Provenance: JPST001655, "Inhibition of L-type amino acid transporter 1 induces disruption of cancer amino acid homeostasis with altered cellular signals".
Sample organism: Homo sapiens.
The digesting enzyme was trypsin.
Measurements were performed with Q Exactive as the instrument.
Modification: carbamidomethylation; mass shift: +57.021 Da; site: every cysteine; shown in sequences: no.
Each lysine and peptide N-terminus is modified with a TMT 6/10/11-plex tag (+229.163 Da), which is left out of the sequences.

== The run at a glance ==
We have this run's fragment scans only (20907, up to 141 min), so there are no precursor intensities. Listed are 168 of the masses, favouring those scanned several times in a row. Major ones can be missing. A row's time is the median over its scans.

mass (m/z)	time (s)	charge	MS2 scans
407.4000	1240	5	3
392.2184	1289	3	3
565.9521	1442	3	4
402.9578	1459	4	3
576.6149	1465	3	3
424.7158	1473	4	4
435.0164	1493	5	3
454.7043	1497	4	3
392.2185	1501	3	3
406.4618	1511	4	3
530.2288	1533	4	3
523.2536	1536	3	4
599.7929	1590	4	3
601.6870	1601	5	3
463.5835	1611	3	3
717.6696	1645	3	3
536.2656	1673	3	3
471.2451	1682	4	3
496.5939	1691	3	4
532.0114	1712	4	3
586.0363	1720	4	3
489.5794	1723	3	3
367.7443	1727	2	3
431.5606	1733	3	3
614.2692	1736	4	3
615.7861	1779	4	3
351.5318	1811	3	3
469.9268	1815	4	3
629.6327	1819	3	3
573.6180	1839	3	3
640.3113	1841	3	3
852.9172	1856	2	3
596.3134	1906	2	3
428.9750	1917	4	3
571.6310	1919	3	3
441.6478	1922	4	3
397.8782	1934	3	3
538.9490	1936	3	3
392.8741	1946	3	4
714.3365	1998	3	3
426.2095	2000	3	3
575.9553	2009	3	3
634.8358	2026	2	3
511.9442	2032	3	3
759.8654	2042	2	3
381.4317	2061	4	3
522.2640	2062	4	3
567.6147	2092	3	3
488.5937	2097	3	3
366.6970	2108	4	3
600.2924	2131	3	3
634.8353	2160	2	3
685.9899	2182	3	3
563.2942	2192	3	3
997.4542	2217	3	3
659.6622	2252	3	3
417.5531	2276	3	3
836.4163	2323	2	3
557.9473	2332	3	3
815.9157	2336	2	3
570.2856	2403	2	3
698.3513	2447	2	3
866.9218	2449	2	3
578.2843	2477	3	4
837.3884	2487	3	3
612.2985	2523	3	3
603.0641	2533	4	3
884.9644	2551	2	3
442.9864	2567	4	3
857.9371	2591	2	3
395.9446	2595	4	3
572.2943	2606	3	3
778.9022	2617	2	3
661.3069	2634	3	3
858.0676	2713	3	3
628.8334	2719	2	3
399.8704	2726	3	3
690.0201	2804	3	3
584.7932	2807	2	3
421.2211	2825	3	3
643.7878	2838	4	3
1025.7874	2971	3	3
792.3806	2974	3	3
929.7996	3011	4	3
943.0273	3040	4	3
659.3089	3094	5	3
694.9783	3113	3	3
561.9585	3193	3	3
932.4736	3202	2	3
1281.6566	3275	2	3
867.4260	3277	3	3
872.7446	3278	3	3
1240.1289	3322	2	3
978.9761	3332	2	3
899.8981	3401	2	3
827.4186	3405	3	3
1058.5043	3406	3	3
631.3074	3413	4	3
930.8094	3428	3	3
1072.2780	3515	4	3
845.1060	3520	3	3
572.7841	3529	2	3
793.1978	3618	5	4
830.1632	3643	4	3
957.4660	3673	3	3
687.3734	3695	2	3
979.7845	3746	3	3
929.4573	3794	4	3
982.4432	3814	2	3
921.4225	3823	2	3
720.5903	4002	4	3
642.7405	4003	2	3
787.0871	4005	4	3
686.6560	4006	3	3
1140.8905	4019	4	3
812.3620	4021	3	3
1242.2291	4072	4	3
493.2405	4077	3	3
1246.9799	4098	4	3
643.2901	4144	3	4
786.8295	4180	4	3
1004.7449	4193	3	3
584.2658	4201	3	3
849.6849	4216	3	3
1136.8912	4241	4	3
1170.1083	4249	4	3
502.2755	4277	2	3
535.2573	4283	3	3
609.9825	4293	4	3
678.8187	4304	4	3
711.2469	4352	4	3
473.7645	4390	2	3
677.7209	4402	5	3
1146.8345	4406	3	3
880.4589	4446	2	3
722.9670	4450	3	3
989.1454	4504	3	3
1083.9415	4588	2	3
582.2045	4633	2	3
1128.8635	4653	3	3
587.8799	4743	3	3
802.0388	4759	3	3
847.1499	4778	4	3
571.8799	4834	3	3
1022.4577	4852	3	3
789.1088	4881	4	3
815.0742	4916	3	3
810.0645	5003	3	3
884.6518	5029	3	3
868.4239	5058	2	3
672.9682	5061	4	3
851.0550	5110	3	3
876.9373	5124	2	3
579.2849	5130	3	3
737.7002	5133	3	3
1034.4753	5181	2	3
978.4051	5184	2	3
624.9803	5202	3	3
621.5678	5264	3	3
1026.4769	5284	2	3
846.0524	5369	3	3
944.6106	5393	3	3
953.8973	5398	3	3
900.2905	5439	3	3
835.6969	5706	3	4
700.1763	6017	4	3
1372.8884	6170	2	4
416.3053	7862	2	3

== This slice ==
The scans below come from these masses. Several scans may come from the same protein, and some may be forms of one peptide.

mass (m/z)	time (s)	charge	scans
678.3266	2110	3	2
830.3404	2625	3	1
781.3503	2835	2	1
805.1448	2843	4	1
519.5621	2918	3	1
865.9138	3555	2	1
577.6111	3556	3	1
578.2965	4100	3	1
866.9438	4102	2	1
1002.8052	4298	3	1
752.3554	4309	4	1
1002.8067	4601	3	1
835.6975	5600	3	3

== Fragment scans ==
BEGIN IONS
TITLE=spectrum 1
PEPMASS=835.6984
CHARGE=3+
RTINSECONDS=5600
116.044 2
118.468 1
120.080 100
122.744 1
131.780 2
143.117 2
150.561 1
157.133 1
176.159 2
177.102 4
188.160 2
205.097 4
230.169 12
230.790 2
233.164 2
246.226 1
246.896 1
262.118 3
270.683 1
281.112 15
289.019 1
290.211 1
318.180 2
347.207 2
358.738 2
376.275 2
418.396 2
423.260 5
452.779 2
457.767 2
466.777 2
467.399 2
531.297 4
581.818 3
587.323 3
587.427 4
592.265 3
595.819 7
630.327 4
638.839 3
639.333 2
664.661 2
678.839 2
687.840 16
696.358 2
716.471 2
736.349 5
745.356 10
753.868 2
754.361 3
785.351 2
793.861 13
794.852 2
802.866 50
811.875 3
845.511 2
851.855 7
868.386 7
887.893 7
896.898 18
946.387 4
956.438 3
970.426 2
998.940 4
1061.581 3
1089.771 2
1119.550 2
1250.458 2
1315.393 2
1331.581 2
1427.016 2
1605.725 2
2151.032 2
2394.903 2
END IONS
Sequence: not identified

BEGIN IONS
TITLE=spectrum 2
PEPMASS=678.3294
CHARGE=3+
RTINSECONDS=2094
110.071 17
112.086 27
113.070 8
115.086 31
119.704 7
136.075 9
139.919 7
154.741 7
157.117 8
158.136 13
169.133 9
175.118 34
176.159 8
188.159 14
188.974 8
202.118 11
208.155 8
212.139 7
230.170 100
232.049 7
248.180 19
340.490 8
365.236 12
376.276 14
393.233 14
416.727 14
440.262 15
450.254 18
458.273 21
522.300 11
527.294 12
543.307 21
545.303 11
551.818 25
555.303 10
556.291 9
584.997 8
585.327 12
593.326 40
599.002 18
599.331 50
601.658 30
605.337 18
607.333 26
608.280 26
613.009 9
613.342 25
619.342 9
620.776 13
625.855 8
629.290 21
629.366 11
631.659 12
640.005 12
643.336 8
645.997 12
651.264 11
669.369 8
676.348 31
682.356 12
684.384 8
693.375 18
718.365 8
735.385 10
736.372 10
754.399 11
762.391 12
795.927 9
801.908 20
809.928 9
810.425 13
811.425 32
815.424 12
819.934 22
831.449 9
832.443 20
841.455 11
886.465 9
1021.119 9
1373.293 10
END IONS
Sequence: YGPERPRS[Phospho]RS[Phospho]PVSR
P(correct): 0.90
Could also be: YGPERPRS[Phospho]RSPVS[Phospho]R, 0.05
Identified fragments, taking the likeliest candidate: immonium R-NH3 at 112.09 | immonium Y at 136.08 | y1 at 175.12 | cleaved tag at 230.17 | a1 at 365.24 | b1 at 393.23 | b5++ at 416.73 | y4-H2O at 440.26 | b2 at 450.25 | y4 at 458.27 | y5-H3PO4 at 527.29 | b7++ at 543.31 | b4 at 676.35 | b5-NH3 at 815.42 | b5 at 832.44

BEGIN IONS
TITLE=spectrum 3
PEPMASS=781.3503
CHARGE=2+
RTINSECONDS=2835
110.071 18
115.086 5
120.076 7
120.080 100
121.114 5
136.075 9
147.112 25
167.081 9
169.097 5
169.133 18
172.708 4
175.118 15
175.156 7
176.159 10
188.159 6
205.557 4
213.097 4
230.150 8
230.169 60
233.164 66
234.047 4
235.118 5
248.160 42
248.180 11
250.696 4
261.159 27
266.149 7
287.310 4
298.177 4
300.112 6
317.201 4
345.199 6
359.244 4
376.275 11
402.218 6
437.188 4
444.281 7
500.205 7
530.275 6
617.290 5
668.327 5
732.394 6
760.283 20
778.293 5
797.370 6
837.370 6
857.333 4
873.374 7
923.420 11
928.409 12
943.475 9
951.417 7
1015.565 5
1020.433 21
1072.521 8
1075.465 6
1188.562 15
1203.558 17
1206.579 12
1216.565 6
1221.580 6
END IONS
Sequence: no reliable match

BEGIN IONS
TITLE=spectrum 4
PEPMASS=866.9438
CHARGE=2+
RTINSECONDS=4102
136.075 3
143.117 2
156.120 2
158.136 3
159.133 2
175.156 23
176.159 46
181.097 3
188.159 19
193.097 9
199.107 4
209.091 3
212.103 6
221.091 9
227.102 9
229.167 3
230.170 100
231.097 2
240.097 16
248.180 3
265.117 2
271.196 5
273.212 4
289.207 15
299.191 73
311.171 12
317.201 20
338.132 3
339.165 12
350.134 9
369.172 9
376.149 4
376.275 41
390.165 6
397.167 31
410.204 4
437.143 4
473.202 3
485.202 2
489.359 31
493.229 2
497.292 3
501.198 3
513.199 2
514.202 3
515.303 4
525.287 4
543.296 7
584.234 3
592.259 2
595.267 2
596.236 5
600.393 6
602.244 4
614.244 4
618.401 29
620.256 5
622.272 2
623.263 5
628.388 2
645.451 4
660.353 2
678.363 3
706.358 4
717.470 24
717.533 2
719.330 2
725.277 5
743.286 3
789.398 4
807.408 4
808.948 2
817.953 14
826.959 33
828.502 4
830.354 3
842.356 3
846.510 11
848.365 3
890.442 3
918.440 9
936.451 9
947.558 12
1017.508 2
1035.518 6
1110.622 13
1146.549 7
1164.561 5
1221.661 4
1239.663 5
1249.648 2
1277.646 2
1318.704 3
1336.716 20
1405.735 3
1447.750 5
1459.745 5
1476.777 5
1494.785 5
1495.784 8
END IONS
Sequence: S[Phospho]PEYTEVELK
P(correct): 0.99
Identified fragments: immonium Y at 136.08 | cleaved tag at 230.17 | a1 at 369.17 | y1 at 376.28 | int PEY at 390.17 | b1 at 397.17 | y2 at 489.36 | int YTEV at 493.23 | b3-H3PO4 at 525.29 | a3 at 595.27 | y3-H2O at 600.39 | y3 at 618.40 | int PEYTE at 620.26 | b3 at 623.26 | y9-NH3++ at 660.35 | y4 at 717.47 | b5-H3PO4 at 789.40 | p-H3PO4++ at 817.95 | y5-H2O at 828.50 | y5 at 846.51 | b6-H3PO4 at 918.44 | y6 at 947.56 | b7-H3PO4 at 1017.51 | y7 at 1110.62 | b8-H3PO4 at 1146.55 | y8-H2O at 1221.66 | y8 at 1239.66 | y9-H2O at 1318.70 | y9 at 1336.72

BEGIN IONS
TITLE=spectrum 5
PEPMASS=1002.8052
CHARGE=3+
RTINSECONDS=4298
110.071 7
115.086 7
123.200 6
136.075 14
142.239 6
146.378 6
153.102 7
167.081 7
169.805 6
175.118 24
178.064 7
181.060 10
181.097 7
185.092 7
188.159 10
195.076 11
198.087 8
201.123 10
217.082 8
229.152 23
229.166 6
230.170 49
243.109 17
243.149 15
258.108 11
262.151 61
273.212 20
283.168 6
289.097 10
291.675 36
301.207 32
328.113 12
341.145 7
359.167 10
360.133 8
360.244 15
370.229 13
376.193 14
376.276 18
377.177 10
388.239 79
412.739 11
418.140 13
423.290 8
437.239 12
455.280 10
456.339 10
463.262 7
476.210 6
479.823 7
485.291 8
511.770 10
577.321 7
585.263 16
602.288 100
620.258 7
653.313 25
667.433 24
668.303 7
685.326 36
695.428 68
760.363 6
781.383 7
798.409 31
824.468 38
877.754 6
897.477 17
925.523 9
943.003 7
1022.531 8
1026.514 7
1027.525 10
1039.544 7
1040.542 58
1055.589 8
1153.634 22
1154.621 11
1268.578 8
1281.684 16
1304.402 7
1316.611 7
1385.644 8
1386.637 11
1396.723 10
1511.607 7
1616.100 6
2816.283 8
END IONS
Sequence: ASPPIETDLQNQACQEVLT[Phospho]PENSR
P(correct): 0.99
Identified fragments: int SP-H2O at 167.08 | y1 at 175.12 | int SP at 185.09 | int TD at 217.08 | cleaved tag at 230.17 | int QN at 243.11 | int QE at 258.11 | y2 at 262.15 | a1 at 273.21 | int CQ at 289.10 | b1 at 301.21 | int PEN at 341.15 | y3-NH3 at 359.17 | int QAC at 360.13 | a2 at 360.24 | b2-H2O at 370.23 | y3 at 376.19 | b2 at 388.24 | int CQE at 418.14 | int PPIE at 437.24 | b3 at 485.29 | y5-NH3 at 585.26 | y5 at 602.29 | int PPIETD at 653.31 | a5 at 667.43 | y6-H3PO4 at 685.33 | b5 at 695.43 | y7-H3PO4 at 798.41 | b6 at 824.47 | y8-H3PO4 at 897.48 | b7 at 925.52 | b8-H2O at 1022.53 | y9-H3PO4 at 1026.51 | b8 at 1040.54 | b9 at 1153.63 | b10 at 1281.68 | y12-H3PO4 at 1385.64 | y12-H3PO4 13C at 1386.64

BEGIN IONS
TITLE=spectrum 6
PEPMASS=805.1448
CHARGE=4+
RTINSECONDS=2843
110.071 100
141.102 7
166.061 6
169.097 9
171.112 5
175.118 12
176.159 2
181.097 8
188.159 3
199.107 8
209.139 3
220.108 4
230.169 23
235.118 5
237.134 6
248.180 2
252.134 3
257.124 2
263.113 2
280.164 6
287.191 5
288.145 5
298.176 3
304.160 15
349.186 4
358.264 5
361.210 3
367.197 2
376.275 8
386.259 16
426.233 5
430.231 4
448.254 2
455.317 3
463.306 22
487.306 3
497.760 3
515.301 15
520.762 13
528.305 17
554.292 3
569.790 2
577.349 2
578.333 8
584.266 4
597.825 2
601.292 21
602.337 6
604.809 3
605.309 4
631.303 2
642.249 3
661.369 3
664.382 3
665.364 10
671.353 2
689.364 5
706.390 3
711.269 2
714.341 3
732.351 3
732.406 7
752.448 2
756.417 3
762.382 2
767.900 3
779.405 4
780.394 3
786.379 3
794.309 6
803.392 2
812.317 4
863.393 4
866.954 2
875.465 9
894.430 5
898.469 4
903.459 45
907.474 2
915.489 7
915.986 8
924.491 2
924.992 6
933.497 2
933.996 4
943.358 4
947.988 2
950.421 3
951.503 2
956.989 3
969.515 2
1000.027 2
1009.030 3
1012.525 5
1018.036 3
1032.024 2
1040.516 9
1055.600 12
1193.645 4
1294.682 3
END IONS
Sequence: GVESSDVHPAPTVQQM[Oxidation]SS[Phospho]PKPAEER
P(correct): 0.80
Could also be: GVESSDVHPAPTVQQM[Oxidation]S[Phospho]SPKPAEER, 0.10; GVESSDVHPAPT[Phospho]VQQM[Oxidation]SSPKPAEER, 0.05
Identified fragments, taking the likeliest candidate: immonium H at 110.07 | int PA-CO at 141.10 | int PA at 169.10 | int PT-CO at 171.11 | y1 at 175.12 | int PT-H2O at 181.10 | int PT at 199.11 | int VH-CO at 209.14 | cleaved tag at 230.17 | int HP at 235.12 | int VH at 237.13 | int QQ at 257.12 | int PTV-H2O at 280.16 | b1 at 287.19 | int PTV at 298.18 | y2 at 304.16 | a2 at 358.26 | int PAPT at 367.20 | b2 at 386.26 | int PTVQ at 426.23 | int PK at 455.32 | a3 at 487.31 | b3 at 515.30 | b8++ at 520.76 | y7++ at 528.31 | int PTVQQ at 554.29 | y5-NH3 at 584.27 | y5 at 601.29 | b4 at 602.34 | b10++ at 604.81 | b10++ 13C at 605.31 | a5 at 661.37 | b5-H2O at 671.35 | b5 at 689.36 | int PKPAE at 752.45 | b6-H2O at 786.38 | a7 at 875.47 | b7 at 903.46 | a8 at 1012.53 | b8 at 1040.52 | y7 at 1055.60

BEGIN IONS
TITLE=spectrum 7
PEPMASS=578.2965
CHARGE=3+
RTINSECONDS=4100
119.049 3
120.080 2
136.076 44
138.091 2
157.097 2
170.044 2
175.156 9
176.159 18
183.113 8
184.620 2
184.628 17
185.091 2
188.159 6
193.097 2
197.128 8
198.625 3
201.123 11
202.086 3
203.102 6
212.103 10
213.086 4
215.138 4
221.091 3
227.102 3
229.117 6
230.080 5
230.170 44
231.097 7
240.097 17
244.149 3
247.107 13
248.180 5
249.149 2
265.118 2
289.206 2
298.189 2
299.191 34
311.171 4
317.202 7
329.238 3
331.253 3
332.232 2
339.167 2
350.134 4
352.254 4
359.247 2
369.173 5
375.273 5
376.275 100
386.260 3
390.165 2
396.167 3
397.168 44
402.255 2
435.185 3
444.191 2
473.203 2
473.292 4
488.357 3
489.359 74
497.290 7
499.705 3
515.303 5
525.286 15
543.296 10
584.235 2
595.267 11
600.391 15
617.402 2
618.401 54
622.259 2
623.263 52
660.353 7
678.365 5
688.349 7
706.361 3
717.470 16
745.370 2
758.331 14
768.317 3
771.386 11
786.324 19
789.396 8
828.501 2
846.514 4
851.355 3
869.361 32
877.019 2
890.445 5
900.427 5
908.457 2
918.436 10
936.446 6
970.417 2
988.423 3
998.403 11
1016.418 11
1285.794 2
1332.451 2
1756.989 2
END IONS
The same neutral mass as scan 4, in a different charge state and at about the same time. Shared peaks include scan 4's b1, b3, y1, y2, y3, y4 and y5.
Sequence: S[Phospho]PEYTEVELK
P(correct): 0.99
Identified fragments: immonium Y at 136.08 | int EV-CO at 201.12 | int TE-CO at 203.10 | int TE-H2O at 213.09 | int PE at 227.10 | int EV at 229.12 | cleaved tag at 230.17 | int TE at 231.10 | int YT-H2O at 247.11 | int YT at 265.12 | y1-NH3 at 359.25 | a1 at 369.17 | y1 at 376.28 | int PEY at 390.17 | b1 at 397.17 | y2 at 489.36 | b3-H3PO4 at 525.29 | a3 at 595.27 | y3-H2O at 600.39 | y3 at 618.40 | b3 at 623.26 | y9-NH3++ at 660.35 | b4-H3PO4 at 688.35 | y4 at 717.47 | a4 at 758.33 | b4-H2O at 768.32 | b4 at 786.32 | b5-H3PO4 at 789.40 | y5-H2O at 828.50 | y5 at 846.51 | b5-H2O at 869.36 | b6-H3PO4 at 918.44 | a6 at 988.42 | b6-H2O at 998.40 | b6 at 1016.42

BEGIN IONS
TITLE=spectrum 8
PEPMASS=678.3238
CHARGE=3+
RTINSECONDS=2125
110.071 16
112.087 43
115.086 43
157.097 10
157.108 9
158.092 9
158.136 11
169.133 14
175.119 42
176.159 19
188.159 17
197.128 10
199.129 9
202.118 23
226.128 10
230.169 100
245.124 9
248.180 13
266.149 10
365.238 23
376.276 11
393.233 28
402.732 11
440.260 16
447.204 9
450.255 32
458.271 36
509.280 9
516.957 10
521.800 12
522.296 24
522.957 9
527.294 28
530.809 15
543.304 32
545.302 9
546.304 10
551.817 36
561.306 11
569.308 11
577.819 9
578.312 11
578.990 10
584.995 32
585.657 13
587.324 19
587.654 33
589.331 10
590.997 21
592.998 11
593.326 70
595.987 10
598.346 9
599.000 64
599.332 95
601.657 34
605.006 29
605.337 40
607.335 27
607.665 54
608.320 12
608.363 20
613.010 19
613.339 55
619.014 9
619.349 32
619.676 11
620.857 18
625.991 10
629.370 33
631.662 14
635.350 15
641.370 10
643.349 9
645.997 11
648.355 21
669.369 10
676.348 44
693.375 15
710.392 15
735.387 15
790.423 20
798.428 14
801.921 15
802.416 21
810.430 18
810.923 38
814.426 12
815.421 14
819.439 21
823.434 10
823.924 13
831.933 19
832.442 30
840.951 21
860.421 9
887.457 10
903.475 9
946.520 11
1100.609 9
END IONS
Same precursor as scan 2. Recurring here: scan 2's b1, b2, b4, b5, b7++, y1 and y4.
Sequence: YGPERPRS[Phospho]RS[Phospho]PVSR
P(correct): 0.90
Identified fragments: immonium R-NH3 at 112.09 | y1-H2O at 157.11 | y1-NH3 at 158.09 | y1 at 175.12 | cleaved tag at 230.17 | y2-NH3 at 245.12 | a1 at 365.24 | b1 at 393.23 | y4-H2O at 440.26 | b2 at 450.26 | y4 at 458.27 | y5-H3PO4 at 527.29 | b7++ at 543.30 | b8-H3PO4++ at 577.82 | a4 at 648.36 | b4 at 676.35 | b5-NH3 at 815.42 | b5 at 832.44

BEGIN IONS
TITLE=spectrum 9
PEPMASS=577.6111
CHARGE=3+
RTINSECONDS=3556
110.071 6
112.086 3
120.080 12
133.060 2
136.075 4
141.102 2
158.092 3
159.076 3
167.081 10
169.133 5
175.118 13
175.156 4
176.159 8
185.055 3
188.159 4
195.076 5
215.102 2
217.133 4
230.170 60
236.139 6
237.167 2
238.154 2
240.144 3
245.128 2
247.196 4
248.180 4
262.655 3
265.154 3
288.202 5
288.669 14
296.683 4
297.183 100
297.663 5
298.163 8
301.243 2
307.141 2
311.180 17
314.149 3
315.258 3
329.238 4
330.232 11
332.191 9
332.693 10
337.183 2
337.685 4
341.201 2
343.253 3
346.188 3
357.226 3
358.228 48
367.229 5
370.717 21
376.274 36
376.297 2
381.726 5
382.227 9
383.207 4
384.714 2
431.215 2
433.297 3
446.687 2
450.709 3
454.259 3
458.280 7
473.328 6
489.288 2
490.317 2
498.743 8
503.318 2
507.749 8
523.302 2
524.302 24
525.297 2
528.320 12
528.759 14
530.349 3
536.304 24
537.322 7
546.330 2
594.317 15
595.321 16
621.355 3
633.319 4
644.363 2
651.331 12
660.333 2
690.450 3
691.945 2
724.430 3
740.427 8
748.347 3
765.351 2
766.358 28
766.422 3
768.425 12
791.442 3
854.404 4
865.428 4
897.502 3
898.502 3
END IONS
Sequence: QPS[Phospho]PFVDDCK
P(correct): 0.99
Identified fragments: immonium F at 120.08 | cleaved tag at 230.17 | a1 at 330.23 | b1 at 358.23 | y1 at 376.27 | b3-H3PO4 at 524.30 | y2 at 536.30 | b4-H3PO4 at 621.36 | y3-H2O at 633.32 | y3 at 651.33 | y4-H2O at 748.35 | y4 at 766.36 | b5-H3PO4 at 768.43 | y5 at 865.43

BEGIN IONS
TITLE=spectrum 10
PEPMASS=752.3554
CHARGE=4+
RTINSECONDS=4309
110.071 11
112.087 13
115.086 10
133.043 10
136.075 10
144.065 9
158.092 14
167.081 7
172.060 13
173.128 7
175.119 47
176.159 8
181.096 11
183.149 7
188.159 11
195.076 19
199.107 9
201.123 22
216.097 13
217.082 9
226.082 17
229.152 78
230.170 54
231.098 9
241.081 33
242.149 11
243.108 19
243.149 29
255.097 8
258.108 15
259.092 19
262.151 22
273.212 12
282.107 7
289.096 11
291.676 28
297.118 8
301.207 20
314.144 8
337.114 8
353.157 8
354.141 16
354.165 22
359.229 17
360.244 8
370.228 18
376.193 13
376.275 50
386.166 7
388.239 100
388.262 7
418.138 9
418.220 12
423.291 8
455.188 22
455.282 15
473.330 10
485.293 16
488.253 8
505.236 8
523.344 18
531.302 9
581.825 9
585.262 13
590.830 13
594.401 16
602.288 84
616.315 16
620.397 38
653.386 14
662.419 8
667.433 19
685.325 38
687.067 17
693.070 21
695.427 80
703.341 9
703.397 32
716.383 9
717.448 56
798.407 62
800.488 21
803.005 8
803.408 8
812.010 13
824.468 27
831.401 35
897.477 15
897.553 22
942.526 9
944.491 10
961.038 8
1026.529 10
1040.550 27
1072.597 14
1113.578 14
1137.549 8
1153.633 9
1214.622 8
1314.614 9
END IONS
The same neutral mass as scan 5, at another charge and at about the same time. The peaks in common include scan 5's b5, b6, b8, b9, y1, y2, y3 and y5.
Sequence: ASPPIETDLQNQACQEVLT[Phospho]PENSR
P(correct): 0.99
Identified fragments: immonium R-NH3 at 112.09 | immonium C(cam) at 133.04 | y1-NH3 at 158.09 | y1 at 175.12 | cleaved tag at 230.17 | y2 at 262.15 | a1 at 273.21 | b1 at 301.21 | int NQA at 314.14 | a2 at 360.24 | b2-H2O at 370.23 | y3 at 376.19 | b2 at 388.24 | int CQE at 418.14 | b3 at 485.29 | y4 at 505.24 | y5-NH3 at 585.26 | y5 at 602.29 | a5 at 667.43 | y6-H3PO4 at 685.33 | b5 at 695.43 | y7-H3PO4 at 798.41 | b6 at 824.47 | y8-H3PO4 at 897.48 | y9-H3PO4 at 1026.53 | b8 at 1040.55 | b9 at 1153.63 | y11-H3PO4 at 1314.61

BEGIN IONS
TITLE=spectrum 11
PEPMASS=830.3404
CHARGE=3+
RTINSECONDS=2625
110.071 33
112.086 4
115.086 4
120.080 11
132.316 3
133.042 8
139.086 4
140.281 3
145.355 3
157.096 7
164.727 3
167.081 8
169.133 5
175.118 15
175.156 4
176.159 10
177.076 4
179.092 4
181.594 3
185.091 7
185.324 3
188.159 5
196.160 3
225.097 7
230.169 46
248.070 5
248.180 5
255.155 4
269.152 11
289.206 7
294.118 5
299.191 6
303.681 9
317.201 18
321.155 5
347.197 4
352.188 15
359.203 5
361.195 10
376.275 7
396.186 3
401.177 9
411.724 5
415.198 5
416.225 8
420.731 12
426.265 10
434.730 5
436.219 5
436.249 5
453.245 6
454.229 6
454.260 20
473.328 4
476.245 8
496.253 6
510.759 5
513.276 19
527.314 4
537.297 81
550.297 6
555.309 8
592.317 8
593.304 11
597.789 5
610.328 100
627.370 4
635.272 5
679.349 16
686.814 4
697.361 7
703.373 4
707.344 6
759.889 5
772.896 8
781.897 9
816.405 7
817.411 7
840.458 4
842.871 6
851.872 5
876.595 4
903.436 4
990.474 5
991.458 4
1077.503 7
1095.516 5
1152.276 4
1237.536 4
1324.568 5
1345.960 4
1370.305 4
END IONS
Sequence: SHT[Phospho]PSFTSCSSSHS[Phospho]PPGPSR
P(correct): 0.75
Could also be: SHTPS[Phospho]FTSCSSSHS[Phospho]PPGPSR, 0.10; SHT[Phospho]PSFTSCSSS[Phospho]HSPPGPSR, 0.05
Identified fragments, taking the likeliest candidate: immonium H at 110.07 | immonium R-NH3 at 112.09 | immonium F at 120.08 | immonium C(cam) at 133.04 | int PS-CO at 157.10 | int PS-H2O at 167.08 | y1 at 175.12 | int PS at 185.09 | int SH at 225.10 | cleaved tag at 230.17 | int SC at 248.07 | b3-H3PO4++ at 269.15 | a1 at 289.21 | b1 at 317.20 | y3 at 359.20 | b5-H3PO4++ at 361.20 | b5-H2O++ at 401.18 | y4 at 416.23 | a2 at 426.27 | b6-H3PO4++ at 434.73 | int PPGPS at 436.22 | b2-H2O at 436.25 | b2 at 454.26 | y5-NH3 at 496.25 | y5 at 513.28 | b3-H3PO4 at 537.30 | y6-H2O at 592.32 | y6-NH3 at 593.30 | y6 at 610.33 | b3 at 635.27 | y7-H3PO4 at 679.35 | y8-H3PO4 at 816.41 | y8-H3PO4 13C at 817.41 | y9-H3PO4 at 903.44 | y10-H3PO4 at 990.47 | y11-H3PO4 at 1077.50 | y12-H3PO4 at 1237.54 | y13-H3PO4 at 1324.57

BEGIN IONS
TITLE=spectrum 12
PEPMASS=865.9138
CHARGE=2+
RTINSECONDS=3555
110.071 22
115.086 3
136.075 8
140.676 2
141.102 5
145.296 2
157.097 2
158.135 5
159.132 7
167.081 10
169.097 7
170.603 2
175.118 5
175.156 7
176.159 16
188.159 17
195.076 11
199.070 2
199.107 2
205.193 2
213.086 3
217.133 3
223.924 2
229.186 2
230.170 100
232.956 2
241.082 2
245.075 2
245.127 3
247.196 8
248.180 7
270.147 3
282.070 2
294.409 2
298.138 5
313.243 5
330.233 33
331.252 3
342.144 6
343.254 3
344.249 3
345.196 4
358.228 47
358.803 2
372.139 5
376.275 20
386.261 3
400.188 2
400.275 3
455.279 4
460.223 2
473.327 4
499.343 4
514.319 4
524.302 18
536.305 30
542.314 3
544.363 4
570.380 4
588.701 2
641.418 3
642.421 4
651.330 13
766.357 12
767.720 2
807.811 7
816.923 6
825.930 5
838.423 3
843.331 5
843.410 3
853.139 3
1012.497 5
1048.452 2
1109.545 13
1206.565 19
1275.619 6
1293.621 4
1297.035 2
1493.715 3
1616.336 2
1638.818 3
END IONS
The same neutral mass as scan 9, in a different charge state and at about the same time. Recurring here: that scan's b1, y1, y2, y3 and y4.
Sequence: QPS[Phospho]PFVDDCK
P(correct): 0.99
Identified fragments: cleaved tag at 230.17 | a1 at 330.23 | b1 at 358.23 | y1 at 376.28 | b2 at 455.28 | b3-H3PO4 at 524.30 | y2 at 536.31 | y3 at 651.33 | y4 at 766.36 | p-H3PO4++ at 816.92 | y6 at 1012.50 | y7 at 1109.55 | y9-H3PO4 at 1275.62

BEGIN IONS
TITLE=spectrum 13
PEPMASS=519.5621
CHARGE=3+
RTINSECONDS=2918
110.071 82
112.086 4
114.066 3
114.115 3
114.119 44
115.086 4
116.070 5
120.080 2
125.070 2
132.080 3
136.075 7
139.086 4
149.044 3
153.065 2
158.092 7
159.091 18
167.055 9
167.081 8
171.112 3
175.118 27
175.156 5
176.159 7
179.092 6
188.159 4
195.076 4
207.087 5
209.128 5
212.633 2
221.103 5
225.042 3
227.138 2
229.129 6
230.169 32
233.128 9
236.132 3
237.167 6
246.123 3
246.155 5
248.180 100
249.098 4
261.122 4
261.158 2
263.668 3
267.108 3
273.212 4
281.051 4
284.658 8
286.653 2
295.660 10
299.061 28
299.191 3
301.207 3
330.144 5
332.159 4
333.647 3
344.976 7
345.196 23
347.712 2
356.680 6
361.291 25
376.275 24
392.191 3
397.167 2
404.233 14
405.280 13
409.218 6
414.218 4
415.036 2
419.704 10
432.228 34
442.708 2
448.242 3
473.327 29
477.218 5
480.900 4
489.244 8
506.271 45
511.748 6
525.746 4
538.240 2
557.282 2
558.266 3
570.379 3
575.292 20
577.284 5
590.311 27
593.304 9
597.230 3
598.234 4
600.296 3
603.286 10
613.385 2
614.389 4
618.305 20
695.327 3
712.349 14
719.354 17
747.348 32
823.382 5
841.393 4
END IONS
Sequence: DSWEHS[Phospho]PYAR
P(correct): 0.99
Identified fragments: immonium H at 110.07 | immonium R-NH3 at 112.09 | immonium Y at 136.08 | y1-NH3 at 158.09 | immonium W at 159.09 | y1 at 175.12 | y2-NH3 at 229.13 | cleaved tag at 230.17 | int PY-CO at 233.13 | y2 at 246.16 | int EH-H2O at 249.10 | int PY at 261.12 | int EH at 267.11 | int PYA at 332.16 | b1 at 345.20 | y6-H3PO4++ at 356.68 | y3-NH3 at 392.19 | a2 at 404.23 | y3 at 409.22 | b2-H2O at 414.22 | b2 at 432.23 | b5++ at 442.71 | b6-H3PO4++ at 477.22 | y4-NH3 at 489.24 | y4 at 506.27 | b7-H3PO4++ at 525.75 | y5-H3PO4 at 575.29 | a3 at 590.31 | y9-NH3++ at 598.23 | b3-H2O at 600.30 | b3 at 618.31 | y6-H3PO4 at 712.35 | a4 at 719.35 | b4 at 747.35 | y7-H3PO4 at 841.39

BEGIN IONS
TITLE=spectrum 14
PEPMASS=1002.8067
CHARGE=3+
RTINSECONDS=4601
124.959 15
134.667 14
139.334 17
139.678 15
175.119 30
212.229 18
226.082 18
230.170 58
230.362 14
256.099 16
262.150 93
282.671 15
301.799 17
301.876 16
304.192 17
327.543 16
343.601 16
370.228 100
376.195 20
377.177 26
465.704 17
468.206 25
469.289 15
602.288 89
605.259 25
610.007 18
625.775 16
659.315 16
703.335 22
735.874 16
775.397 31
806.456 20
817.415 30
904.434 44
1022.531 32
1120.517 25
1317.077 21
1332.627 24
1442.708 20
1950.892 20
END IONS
Same precursor as scan 5, but 5 min later. A modification may sit on another residue here, which would move the fragments between the two sites. Shared peaks include scan 5's y1, y2, y3 and y5.
Sequence: AS[Phospho]PPIETDLQNQACQEVLTPENSR
P(correct): 0.90
Identified fragments: y1 at 175.12 | cleaved tag at 230.17 | y2 at 262.15 | b2-H3PO4 at 370.23 | y3 at 376.20 | b2 at 468.21 | y5 at 602.29 | y6 at 703.34 | b5 at 775.40 | b6-H3PO4 at 806.46 | b6 at 904.43 | b8-H3PO4 at 1022.53 | b8 at 1120.52 | y11 at 1332.63

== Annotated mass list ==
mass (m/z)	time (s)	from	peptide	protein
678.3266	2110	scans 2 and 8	YGPERPRS[Phospho]RS[Phospho]PVSR (site uncertain)	RBM20
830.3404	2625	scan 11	SHT[Phospho]PSFTSCSSSHS[Phospho]PPGPSR (site uncertain)	RBM20
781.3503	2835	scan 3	not assigned	-
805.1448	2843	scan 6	GVESSDVHPAPTVQQM[Oxidation]SS[Phospho]PKPAEER (site uncertain)	RBM20
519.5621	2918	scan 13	DSWEHS[Phospho]PYAR	RBM20
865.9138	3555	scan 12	QPS[Phospho]PFVDDCK	RBM20
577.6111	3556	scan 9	QPS[Phospho]PFVDDCK	RBM20
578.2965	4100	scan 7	S[Phospho]PEYTEVELK	RBM20
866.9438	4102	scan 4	S[Phospho]PEYTEVELK	RBM20
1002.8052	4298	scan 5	ASPPIETDLQNQACQEVLT[Phospho]PENSR	RBM20
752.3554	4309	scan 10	ASPPIETDLQNQACQEVLT[Phospho]PENSR	RBM20
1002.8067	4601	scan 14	AS[Phospho]PPIETDLQNQACQEVLTPENSR	RBM20
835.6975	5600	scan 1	not assigned	-

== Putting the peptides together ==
- Scans 2, 4, 5, 6, 7, 8, 9, 10, 11, 12, 13 and 14: 7 peptides of RNA-binding protein 20 (RBM20, Q5T481). These scans cover residues 628-641, 647-666, 674-683, 1031-1055, 1058-1067, 1086-1109 and 1120-1129 of its 1227 residues.